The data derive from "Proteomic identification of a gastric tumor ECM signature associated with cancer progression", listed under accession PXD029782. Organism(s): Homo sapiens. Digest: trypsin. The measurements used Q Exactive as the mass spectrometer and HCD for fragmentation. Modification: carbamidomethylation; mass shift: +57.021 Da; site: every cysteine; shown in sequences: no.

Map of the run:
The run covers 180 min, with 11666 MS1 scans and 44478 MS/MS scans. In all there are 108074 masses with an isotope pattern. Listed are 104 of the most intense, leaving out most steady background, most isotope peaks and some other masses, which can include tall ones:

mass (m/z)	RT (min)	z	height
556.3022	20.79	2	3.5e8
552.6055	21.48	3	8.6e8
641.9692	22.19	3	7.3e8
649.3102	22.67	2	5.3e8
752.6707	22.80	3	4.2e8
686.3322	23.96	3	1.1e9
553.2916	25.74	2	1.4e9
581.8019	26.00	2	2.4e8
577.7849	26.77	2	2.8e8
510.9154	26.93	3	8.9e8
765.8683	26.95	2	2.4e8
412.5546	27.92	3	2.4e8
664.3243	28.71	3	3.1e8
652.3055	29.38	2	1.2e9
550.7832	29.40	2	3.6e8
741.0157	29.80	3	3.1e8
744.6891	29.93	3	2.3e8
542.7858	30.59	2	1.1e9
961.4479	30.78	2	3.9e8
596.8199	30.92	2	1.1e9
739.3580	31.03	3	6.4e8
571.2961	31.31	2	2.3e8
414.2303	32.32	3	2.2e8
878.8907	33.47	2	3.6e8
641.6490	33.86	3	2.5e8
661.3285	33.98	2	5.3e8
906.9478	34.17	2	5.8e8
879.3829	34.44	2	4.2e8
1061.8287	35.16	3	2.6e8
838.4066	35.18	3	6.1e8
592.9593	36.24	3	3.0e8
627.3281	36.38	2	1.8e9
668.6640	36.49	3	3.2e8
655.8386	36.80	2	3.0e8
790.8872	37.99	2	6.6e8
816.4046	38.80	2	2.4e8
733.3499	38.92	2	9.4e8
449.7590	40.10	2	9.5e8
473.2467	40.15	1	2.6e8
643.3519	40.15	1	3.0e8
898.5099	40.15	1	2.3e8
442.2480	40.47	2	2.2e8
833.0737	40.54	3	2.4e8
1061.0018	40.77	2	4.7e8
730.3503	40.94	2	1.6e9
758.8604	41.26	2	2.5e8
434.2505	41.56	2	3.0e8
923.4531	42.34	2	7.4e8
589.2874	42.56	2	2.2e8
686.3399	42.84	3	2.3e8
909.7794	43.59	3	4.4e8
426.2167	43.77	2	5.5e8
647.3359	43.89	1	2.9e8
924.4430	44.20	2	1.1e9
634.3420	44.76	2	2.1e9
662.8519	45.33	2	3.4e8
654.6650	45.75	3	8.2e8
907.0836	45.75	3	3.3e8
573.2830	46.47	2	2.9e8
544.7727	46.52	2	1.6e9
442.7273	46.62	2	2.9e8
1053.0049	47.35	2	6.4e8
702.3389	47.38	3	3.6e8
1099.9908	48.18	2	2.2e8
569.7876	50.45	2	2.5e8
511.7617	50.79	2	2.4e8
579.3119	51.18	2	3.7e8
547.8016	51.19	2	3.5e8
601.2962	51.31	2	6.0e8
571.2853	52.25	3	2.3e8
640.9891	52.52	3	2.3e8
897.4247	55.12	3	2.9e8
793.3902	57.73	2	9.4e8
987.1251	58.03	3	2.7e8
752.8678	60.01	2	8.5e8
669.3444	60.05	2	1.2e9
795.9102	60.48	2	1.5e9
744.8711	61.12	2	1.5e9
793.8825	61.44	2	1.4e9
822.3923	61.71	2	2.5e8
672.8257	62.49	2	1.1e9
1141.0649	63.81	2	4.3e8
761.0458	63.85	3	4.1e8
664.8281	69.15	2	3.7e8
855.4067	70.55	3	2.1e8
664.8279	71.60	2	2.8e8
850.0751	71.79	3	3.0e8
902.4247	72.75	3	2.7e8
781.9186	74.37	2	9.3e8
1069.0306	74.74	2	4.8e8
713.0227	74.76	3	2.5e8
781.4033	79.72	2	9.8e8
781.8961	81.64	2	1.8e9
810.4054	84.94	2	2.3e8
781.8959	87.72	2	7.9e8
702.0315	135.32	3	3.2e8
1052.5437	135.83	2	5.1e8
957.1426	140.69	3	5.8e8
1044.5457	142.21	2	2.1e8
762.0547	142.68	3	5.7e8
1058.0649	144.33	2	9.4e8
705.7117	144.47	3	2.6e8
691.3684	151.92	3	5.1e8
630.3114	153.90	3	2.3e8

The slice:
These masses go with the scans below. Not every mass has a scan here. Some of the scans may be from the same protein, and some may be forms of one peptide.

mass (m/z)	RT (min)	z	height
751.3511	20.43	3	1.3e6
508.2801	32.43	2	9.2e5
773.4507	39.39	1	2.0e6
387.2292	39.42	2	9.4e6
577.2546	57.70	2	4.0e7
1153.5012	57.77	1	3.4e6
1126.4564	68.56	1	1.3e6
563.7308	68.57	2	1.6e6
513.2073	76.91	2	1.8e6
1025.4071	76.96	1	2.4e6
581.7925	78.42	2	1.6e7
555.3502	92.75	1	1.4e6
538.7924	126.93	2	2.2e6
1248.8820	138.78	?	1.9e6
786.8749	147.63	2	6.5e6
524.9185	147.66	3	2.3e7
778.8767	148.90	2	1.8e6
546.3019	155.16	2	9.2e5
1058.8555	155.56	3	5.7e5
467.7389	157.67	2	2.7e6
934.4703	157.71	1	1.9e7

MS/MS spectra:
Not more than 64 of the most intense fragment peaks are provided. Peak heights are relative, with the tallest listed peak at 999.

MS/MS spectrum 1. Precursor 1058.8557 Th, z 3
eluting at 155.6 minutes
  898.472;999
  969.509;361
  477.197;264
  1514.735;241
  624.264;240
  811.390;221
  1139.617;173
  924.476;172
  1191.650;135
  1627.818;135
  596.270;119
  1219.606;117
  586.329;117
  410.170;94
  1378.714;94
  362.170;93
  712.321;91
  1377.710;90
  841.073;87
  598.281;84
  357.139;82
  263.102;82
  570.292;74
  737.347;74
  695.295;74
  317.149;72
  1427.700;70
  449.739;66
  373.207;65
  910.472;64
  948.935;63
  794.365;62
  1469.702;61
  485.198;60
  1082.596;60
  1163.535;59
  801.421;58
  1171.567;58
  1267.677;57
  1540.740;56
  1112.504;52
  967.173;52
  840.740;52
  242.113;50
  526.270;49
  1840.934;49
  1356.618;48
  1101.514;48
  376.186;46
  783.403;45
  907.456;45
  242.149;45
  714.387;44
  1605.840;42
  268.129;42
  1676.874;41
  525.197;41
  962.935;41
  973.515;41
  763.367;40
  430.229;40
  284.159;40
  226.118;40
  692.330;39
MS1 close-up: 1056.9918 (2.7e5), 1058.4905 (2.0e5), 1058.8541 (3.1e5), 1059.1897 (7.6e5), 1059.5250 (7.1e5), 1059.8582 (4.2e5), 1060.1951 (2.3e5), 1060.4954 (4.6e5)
Call: DVFDFIPGSDQLNVISCQGLAPSQGRPGLS (confidence 98%)
From: Collagen alpha-1(VI) chain (COL6A1, P12109)
Peak annotations:
242.113 → internal PGS
242.149 → internal QL
263.102 → internal FD
357.139 → internal PGSD
362.170 → b3
373.207 → y4
376.186 → internal DFI
410.170 → internal FDF
449.739 → y9++
477.197 → b4
485.198 → internal PGSDQ
526.270 → internal PSQGR
586.329 → y6
596.270 → a5
598.281 → internal PGSDQL
624.264 → b5
714.387 → y7
737.347 → b6
783.403 → y8-H2O
801.421 → y8
898.472 → y9
969.509 → y10
1082.596 → y11
1139.617 → y12
1219.606 → y24++
1267.677 → y13
1427.700 → y14
1469.702 → b28-H2O++
1514.735 → y15
1627.818 → y16
1840.934 → y18

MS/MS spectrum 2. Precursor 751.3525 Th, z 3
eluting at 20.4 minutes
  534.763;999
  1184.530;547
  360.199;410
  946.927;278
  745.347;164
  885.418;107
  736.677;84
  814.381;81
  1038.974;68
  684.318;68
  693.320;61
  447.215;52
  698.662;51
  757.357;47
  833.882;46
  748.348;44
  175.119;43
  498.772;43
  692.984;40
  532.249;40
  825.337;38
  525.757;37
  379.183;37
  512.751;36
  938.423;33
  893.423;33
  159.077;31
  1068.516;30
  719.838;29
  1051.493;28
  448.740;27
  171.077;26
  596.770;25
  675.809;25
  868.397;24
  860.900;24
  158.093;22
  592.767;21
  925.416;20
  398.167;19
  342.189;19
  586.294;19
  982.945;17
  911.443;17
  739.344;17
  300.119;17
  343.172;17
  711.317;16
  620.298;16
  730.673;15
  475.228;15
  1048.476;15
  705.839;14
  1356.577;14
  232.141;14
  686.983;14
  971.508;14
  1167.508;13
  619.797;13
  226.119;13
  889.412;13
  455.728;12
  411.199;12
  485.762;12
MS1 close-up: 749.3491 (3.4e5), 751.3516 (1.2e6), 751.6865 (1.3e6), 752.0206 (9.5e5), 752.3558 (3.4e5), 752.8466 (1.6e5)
Call: GTP[Oxidation]GTRGPRGDP[Oxidation]GEAGPQGDQGR (confidence 70%)
From: Collagen alpha-1(VI) chain (COL6A1, P12109), if the peptide is right
Peak annotations:
158.093 → y1-NH3
159.077 → b2
171.077 → internal P[Oxidation]G
175.119 → y1
226.119 → internal PQ
232.141 → y2
300.119 → internal P[Oxidation]GE
342.189 → y3-H2O
343.172 → y3-NH3
360.199 → y3
379.183 → y7++
398.167 → internal PQGD
448.740 → b9++
475.228 → y4
525.757 → b11-H2O++
532.249 → y5
534.763 → b11++
586.294 → b6
592.767 → y12++
619.797 → b13++
620.298 → b13++ M+1
675.809 → b14-NH3++
684.318 → b14++
698.662 → y21+++
719.838 → b15++
739.344 → y7-H2O
745.347 → precursor-H2O+++
748.348 → b16++
757.357 → y7
814.381 → y8
833.882 → y17++
860.900 → b18++
868.397 → y9-NH3
885.418 → y9
889.412 → b19++
938.423 → b20-NH3++
946.927 → b20++
1038.974 → y21-NH3++
1051.493 → b11-NH3
1068.516 → b11
1167.508 → y12-NH3
1184.530 → y12
1356.577 → y14

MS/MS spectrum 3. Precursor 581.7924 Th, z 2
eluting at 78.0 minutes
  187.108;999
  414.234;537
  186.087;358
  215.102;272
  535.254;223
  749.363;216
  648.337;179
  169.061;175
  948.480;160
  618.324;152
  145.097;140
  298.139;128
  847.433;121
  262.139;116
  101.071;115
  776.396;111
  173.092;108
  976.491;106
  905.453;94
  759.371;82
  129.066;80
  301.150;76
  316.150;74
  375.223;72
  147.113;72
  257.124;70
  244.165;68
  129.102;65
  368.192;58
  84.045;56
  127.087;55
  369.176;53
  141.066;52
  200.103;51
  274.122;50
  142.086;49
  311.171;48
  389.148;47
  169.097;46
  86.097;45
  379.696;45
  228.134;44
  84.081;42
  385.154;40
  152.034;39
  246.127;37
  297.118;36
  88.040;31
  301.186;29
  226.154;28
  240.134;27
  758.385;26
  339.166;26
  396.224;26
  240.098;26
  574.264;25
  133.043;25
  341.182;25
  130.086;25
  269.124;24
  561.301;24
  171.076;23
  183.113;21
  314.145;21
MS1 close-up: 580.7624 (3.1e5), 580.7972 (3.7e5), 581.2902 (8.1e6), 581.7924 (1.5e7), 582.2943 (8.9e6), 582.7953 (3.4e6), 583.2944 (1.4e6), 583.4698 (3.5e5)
Call: N[Deamidated]VTAQICIDK (confidence 99%)
From: Collagen alpha-1(VI) chain (COL6A1, P12109)
Peak annotations:
84.045 → immonium Q-NH3
84.081 → immonium K-NH3
86.097 → immonium L/I
88.040 → a1
101.071 → immonium Q
129.102 → y1-H2O
130.086 → y1-NH3
133.043 → immonium C(cam)
145.097 → internal TA-CO
147.113 → y1
173.092 → internal TA
187.108 → a2
200.103 → internal AQ
215.102 → b2
246.127 → internal IC-CO
262.139 → y2
274.122 → internal IC
298.139 → b3-H2O
301.150 → internal TAQ
316.150 → b3
369.176 → b4-H2O
375.223 → y3
379.696 → y6-H2O++
389.148 → internal CID
414.234 → internal TAQI
535.254 → y4
648.337 → y5
758.385 → y6-H2O
759.371 → y6-NH3
776.396 → y6
847.433 → y7
948.480 → y8

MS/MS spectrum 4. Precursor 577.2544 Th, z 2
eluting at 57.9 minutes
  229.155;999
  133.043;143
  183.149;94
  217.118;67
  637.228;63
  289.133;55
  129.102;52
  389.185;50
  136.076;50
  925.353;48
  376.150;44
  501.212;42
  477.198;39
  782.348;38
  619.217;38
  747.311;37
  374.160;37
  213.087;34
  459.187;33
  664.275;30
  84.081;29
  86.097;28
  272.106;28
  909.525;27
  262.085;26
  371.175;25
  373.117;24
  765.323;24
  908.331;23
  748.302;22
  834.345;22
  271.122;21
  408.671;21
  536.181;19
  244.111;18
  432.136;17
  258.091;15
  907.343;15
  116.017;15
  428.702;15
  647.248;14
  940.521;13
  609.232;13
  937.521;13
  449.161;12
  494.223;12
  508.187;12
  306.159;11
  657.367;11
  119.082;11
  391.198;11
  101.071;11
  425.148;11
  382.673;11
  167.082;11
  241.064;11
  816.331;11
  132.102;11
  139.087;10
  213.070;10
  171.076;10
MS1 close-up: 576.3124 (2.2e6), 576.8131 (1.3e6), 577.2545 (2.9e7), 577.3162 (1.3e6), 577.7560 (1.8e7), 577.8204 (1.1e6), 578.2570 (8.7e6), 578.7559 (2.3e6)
Call: KCPDYTCPI (confidence 99%)
From: Collagen alpha-1(VI) chain (COL6A1, P12109)
Peak annotations:
84.081 → immonium K-NH3
86.097 → immonium L/I
132.102 → y1
133.043 → immonium C(cam)
136.076 → immonium Y
213.087 → internal PD
229.155 → y2
258.091 → internal CP
262.085 → internal TC
271.122 → b2-H2O
272.106 → b2-NH3
289.133 → b2
371.175 → y3-H2O
373.117 → internal CPD
374.160 → b6-H2O++
376.150 → internal PDY
389.185 → y3
425.148 → internal YTC
477.198 → internal PDYT
501.212 → b4
536.181 → internal CPDY
637.228 → internal PDYTC
647.248 → b5-NH3
664.275 → b5
747.311 → b6-H2O
748.302 → b6-NH3
765.323 → b6
907.343 → b7-H2O
908.331 → b7-NH3
925.353 → b7

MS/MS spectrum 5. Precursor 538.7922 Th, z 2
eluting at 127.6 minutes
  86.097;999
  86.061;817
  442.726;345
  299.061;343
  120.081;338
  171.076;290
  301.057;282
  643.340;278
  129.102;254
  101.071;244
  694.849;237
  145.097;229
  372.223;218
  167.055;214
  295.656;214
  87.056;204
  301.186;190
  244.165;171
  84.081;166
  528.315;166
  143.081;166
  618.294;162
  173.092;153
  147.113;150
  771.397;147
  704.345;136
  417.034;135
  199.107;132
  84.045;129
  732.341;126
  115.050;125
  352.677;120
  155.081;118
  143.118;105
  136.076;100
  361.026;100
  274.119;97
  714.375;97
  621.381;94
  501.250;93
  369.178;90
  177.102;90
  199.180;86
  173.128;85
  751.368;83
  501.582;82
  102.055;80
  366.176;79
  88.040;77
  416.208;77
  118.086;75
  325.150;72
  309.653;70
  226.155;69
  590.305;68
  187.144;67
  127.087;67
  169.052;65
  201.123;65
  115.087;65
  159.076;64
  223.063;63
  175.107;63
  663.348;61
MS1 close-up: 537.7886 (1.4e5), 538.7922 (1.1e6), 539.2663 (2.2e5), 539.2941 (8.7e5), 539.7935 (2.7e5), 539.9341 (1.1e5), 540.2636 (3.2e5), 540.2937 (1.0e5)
Call: TAQICIDKK (confidence 35%)
From: Collagen alpha-1(VI) chain (COL6A1, P12109), if the peptide is right
Peak annotations:
84.045 → immonium Q-NH3
84.081 → immonium K-NH3
86.097 → immonium L/I
88.040 → immonium D
101.071 → immonium Q
129.102 → y1-H2O
145.097 → a2
147.113 → y1
155.081 → b2-H2O
173.092 → b2
372.223 → y3-H2O
663.348 → y5

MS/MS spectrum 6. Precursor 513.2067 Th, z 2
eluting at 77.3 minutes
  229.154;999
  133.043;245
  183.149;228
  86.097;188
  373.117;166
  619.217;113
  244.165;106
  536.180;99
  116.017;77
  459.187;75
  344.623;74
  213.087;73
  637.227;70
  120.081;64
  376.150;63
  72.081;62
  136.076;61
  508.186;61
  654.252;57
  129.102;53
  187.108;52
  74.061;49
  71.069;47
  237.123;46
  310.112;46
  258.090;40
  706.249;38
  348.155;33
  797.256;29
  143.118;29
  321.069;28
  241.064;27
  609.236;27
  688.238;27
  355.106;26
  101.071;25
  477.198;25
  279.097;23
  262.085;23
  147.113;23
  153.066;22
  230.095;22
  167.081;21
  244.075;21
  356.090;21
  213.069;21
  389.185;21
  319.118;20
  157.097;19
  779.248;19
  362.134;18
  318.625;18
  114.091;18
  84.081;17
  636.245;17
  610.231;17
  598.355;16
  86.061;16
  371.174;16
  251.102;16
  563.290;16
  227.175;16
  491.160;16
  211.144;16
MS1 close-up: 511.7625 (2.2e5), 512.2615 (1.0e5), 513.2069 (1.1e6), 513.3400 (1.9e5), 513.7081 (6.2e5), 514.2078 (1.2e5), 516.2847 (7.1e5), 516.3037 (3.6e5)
Against scan 4, the neutral mass is about 128.10 Da lighter. Recurring here: scan 4's y2 and y3. Moved by the same mass: that scan's b4 to 373.117 (b3 here), b5 to 536.180 (b4 here), b6 to 637.227 (b5 here), b7 to 797.256 (b6 here).
Call: CPDYTCPI (confidence 98%)
From: Collagen alpha-1(VI) chain (COL6A1, P12109)
Peak annotations:
74.061 → immonium T
86.097 → immonium L/I
114.091 → y1-H2O
133.043 → a1
136.076 → immonium Y
211.144 → y2-H2O
213.087 → internal PD
229.154 → y2
230.095 → a2
244.075 → internal TC-H2O
251.102 → internal DY-CO
258.090 → b2
262.085 → internal TC
279.097 → internal DY
355.106 → b3-H2O
371.174 → y3-H2O
373.117 → b3
376.150 → internal PDY
389.185 → y3
477.198 → internal PDYT
508.186 → a4
536.180 → b4
609.236 → a5
619.217 → b5-H2O
637.227 → b5
779.248 → b6-H2O
797.256 → b6

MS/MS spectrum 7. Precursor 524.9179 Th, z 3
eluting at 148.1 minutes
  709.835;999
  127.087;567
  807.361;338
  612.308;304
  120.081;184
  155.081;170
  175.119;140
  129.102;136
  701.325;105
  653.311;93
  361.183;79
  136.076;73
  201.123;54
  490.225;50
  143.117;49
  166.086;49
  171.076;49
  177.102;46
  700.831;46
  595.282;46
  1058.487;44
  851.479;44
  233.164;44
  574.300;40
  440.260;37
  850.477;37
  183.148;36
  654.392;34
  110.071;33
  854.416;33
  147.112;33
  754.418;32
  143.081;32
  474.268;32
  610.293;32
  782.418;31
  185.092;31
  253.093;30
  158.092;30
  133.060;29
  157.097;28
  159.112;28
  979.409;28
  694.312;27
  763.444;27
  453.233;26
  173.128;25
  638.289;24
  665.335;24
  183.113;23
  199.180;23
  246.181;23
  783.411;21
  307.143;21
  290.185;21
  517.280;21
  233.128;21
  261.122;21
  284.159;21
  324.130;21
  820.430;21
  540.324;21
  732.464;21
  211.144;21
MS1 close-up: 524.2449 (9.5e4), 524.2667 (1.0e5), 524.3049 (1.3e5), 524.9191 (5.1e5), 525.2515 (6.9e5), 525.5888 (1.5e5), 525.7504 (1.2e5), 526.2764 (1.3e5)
Call: GPP[Oxidation]GLRGDP[Oxidation]GFEGER (confidence 90%)
From: Collagen alpha-1(VI) chain (COL6A1, P12109)
Peak annotations:
120.081 → immonium F
127.087 → a2
143.081 → internal P[Oxidation]G-CO
155.081 → b2
158.092 → y1-NH3
171.076 → internal P[Oxidation]G
175.119 → y1
284.159 → internal P[Oxidation]GL
361.183 → y3
440.260 → internal P[Oxidation]GLR
490.225 → y4
612.308 → internal P[Oxidation]GLRGD
653.311 → y12++
694.312 → y6
700.831 → y13-H2O++
701.325 → y13-NH3++
709.835 → y13++
807.361 → y7
979.409 → y9

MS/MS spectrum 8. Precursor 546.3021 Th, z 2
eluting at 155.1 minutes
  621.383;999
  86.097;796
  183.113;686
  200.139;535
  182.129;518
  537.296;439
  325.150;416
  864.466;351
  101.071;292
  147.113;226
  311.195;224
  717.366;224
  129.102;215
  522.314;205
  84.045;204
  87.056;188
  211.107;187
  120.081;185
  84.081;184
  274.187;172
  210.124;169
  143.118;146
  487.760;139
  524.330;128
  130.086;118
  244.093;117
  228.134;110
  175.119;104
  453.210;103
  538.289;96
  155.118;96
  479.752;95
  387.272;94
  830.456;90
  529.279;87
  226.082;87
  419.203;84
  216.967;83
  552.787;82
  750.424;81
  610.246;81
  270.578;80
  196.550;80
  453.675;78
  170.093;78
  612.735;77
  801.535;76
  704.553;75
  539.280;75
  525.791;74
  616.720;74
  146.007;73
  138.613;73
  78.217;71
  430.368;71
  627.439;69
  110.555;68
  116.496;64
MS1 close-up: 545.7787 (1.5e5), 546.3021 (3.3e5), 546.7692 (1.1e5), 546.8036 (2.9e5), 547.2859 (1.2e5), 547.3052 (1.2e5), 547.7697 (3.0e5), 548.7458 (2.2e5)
Call: QVNEPHIRV (confidence 99%)
From: Collagen alpha-1(VI) chain (COL6A1, P12109)
Peak annotations:
84.045 → immonium E-H2O
86.097 → immonium L/I
87.056 → immonium N
101.071 → a1
200.139 → a2
210.124 → b2-H2O
211.107 → b2-NH3
226.082 → internal NE-H2O
228.134 → b2
244.093 → internal NE
274.187 → y2
311.195 → y5++
325.150 → b3-NH3
387.272 → y3
453.210 → b4-H2O
487.760 → b8++
524.330 → y4
537.296 → precursor-H2O++
621.383 → y5
750.424 → y6
864.466 → y7

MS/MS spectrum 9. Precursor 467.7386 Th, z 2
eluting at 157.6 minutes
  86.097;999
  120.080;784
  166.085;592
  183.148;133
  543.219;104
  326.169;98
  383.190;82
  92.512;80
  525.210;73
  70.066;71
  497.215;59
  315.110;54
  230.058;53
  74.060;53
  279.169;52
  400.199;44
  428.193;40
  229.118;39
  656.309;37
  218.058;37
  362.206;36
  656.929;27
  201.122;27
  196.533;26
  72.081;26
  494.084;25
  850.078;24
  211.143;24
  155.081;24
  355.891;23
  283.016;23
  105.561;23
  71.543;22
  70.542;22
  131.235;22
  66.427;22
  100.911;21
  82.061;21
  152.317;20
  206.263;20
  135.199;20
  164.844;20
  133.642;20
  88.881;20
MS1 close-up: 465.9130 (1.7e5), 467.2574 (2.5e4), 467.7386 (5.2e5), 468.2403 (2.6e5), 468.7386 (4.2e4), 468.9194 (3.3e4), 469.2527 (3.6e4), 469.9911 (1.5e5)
Call: CGPIDLLF (confidence 99%)
From: Collagen alpha-1(VI) chain (COL6A1, P12109)
Peak annotations:
70.066 → immonium P
86.097 → immonium L/I
120.080 → immonium F
155.081 → internal GP
166.085 → y1
183.148 → internal PI-CO
201.122 → internal ID-CO
211.143 → internal PI
218.058 → b2
229.118 → internal ID
279.169 → y2
315.110 → b3
326.169 → internal PID
383.190 → internal GPID
400.199 → a4
428.193 → b4
525.210 → b5-H2O
543.219 → b5
656.309 → b6

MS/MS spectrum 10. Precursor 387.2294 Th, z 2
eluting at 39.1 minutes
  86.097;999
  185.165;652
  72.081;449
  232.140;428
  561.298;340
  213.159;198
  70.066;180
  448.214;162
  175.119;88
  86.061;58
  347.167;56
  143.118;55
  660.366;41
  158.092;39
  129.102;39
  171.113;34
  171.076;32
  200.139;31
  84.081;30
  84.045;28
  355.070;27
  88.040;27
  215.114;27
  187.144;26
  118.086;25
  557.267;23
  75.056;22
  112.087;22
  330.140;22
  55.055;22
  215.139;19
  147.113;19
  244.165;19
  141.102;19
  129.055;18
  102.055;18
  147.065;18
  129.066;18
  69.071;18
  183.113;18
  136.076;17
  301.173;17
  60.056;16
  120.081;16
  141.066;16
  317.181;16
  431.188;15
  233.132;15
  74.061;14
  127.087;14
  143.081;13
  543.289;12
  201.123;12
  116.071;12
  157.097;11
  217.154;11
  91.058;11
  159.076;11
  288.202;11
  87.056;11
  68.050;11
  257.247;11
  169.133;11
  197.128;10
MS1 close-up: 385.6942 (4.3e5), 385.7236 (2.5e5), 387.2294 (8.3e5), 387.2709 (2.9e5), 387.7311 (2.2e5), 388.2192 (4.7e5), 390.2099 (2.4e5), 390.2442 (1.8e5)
Call: LVITDGR (confidence 99%)
From: Collagen alpha-1(VI) chain (COL6A1, P12109)
Peak annotations:
72.081 → immonium V
74.061 → immonium T
86.097 → immonium L/I
88.040 → immonium D
112.087 → immonium R-NH3
158.092 → y1-NH3
175.119 → y1
185.165 → a2
187.144 → internal IT-CO
197.128 → internal IT-H2O
213.159 → b2
215.114 → y2-NH3
215.139 → internal IT
232.140 → y2
330.140 → y3-NH3
347.167 → y3
431.188 → y4-NH3
448.214 → y4
543.289 → y5-H2O
561.298 → y5
660.366 → y6

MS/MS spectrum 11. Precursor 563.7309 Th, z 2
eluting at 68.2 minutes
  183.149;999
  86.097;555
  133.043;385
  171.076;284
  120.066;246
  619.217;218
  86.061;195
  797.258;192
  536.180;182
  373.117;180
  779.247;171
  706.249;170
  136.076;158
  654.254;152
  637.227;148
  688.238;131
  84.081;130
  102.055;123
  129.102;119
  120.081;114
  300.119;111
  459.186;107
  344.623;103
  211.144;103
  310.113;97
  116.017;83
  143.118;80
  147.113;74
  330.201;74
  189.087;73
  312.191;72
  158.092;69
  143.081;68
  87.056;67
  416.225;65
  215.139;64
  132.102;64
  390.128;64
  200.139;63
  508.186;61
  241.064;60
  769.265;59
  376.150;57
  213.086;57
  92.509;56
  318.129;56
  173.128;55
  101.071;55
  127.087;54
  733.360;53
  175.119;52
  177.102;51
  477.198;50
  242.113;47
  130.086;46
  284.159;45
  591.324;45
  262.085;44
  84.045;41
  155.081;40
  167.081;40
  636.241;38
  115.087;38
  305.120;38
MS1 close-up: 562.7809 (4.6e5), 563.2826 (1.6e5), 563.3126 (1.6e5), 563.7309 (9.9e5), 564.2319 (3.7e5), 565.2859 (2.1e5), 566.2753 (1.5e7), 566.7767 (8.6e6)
Relative to scan 6, the neutral mass is about 101.05 Da heavier. The peaks in common include scan 6's b3, b4, b5 and b6. Moved by the same mass: scan 6's y2 to 330.201 (y3 here).
Call: CPDYTCPIT (confidence 98%)
From: Collagen alpha-1(VI) chain (COL6A1, P12109)
Peak annotations:
86.097 → immonium L/I
102.055 → y1-H2O
120.066 → y1
133.043 → a1
136.076 → immonium Y
215.139 → y2-H2O
312.191 → y3-H2O
330.201 → y3
373.117 → b3
376.150 → internal PDY
477.198 → internal PDYT
508.186 → a4
536.180 → b4
619.217 → b5-H2O
637.227 → b5
769.265 → a6
779.247 → b6-H2O
797.258 → b6

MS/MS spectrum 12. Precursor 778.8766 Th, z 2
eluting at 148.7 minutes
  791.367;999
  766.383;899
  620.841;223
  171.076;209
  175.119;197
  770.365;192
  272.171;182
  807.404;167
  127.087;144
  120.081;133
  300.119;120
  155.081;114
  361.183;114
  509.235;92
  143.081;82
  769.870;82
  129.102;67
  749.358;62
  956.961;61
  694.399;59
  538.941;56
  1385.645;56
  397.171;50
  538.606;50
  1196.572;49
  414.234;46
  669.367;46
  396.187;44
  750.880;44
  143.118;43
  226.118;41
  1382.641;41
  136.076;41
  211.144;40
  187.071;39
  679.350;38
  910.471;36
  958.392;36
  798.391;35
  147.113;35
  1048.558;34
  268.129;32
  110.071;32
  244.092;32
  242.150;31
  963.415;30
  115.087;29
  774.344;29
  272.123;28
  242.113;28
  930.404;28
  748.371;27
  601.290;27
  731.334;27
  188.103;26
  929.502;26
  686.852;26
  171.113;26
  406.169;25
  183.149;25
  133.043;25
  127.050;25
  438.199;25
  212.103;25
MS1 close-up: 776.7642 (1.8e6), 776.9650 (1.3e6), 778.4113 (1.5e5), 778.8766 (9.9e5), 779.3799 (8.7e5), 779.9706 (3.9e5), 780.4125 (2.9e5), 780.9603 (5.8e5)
Call: GPP[Oxidation]GLRGDPGFEGER (confidence 40%)
From: Collagen alpha-1(VI) chain (COL6A1, P12109), if the peptide is right
Peak annotations:
120.081 → immonium F
127.087 → a2
143.081 → internal P[Oxidation]G-CO
143.118 → internal GL-CO
155.081 → b2
171.076 → internal P[Oxidation]G
171.113 → internal GL
175.119 → y1
187.071 → internal EG
268.129 → b3
361.183 → y3
396.187 → y7++
748.371 → b8-H2O
749.358 → b8-NH3
766.383 → b8
769.870 → precursor-H2O++
770.365 → precursor-NH3++
774.344 → y7-NH3
791.367 → y7
963.415 → y9
1196.572 → b12
1382.641 → b14
1385.645 → y13-NH3

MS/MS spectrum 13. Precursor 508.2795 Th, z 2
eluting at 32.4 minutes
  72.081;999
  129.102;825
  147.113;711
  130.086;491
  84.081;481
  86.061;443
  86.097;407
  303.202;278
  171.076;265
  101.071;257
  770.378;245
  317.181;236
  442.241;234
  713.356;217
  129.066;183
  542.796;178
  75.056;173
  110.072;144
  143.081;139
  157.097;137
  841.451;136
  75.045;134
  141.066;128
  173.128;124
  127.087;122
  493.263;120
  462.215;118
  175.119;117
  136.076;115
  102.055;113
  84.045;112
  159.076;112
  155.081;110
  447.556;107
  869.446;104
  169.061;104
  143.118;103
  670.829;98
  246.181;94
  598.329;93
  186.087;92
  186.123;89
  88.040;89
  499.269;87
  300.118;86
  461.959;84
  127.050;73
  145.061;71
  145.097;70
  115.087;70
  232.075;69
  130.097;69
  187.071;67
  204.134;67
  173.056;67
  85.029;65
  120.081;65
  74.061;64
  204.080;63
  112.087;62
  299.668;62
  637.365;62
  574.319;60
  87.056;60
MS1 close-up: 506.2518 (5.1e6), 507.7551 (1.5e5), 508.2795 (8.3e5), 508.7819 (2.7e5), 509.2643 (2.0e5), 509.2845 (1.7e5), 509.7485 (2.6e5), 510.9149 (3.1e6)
Call: RGIDGVDGVK (confidence 99%)
From: Collagen alpha-1(VI) chain (COL6A1, P12109)
Peak annotations:
72.081 → immonium V
84.081 → immonium K-NH3
86.097 → immonium L/I
88.040 → immonium D
112.087 → immonium R-NH3
129.102 → y1-H2O
130.086 → y1-NH3
147.113 → y1
246.181 → y2
299.668 → b6++
303.202 → y3
442.241 → b4
574.319 → y6
598.329 → b6
713.356 → b7
770.378 → b8
841.451 → a9
869.446 → b9

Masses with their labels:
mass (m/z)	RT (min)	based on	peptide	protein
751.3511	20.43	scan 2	GTP[Oxidation]GTRGPRGDP[Oxidation]GEAGPQGDQGR (uncertain)	COL6A1, if the peptide is right
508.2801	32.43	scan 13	RGIDGVDGVK	COL6A1
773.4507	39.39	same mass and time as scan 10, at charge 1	LVITDGR	COL6A1
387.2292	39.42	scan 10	LVITDGR	COL6A1
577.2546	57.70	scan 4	KCPDYTCPI	COL6A1
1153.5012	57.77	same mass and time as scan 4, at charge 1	KCPDYTCPI	COL6A1
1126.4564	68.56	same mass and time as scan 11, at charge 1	CPDYTCPIT	COL6A1
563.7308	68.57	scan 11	CPDYTCPIT	COL6A1
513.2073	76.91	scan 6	CPDYTCPI	COL6A1
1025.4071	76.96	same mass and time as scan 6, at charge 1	CPDYTCPI	COL6A1
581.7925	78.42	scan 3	N[Deamidated]VTAQICIDK	COL6A1
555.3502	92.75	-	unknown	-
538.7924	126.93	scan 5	TAQICIDKK (only a guess)	COL6A1, if the peptide is right
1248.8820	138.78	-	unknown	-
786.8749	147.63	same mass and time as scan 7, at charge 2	GPP[Oxidation]GLRGDP[Oxidation]GFEGER	COL6A1
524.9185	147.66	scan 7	GPP[Oxidation]GLRGDP[Oxidation]GFEGER	COL6A1
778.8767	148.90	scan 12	GPP[Oxidation]GLRGDPGFEGER (only a guess)	COL6A1, if the peptide is right
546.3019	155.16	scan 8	QVNEPHIRV	COL6A1
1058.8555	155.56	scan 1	DVFDFIPGSDQLNVISCQGLAPSQGRPGLS	COL6A1
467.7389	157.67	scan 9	CGPIDLLF	COL6A1
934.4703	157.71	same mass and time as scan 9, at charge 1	CGPIDLLF	COL6A1

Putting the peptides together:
- Scans 1, 3, 4, 6, 7, 8, 9, 10, 11 and 13: 10 peptides of Collagen alpha-1(VI) chain (COL6A1, P12109). These scans cover residues 257-271, 325-334, 611-618, 725-731, 758-787, 804-823 and 977-985 of its 1028 residues. Scans 2, 5 and 12 may belong here too.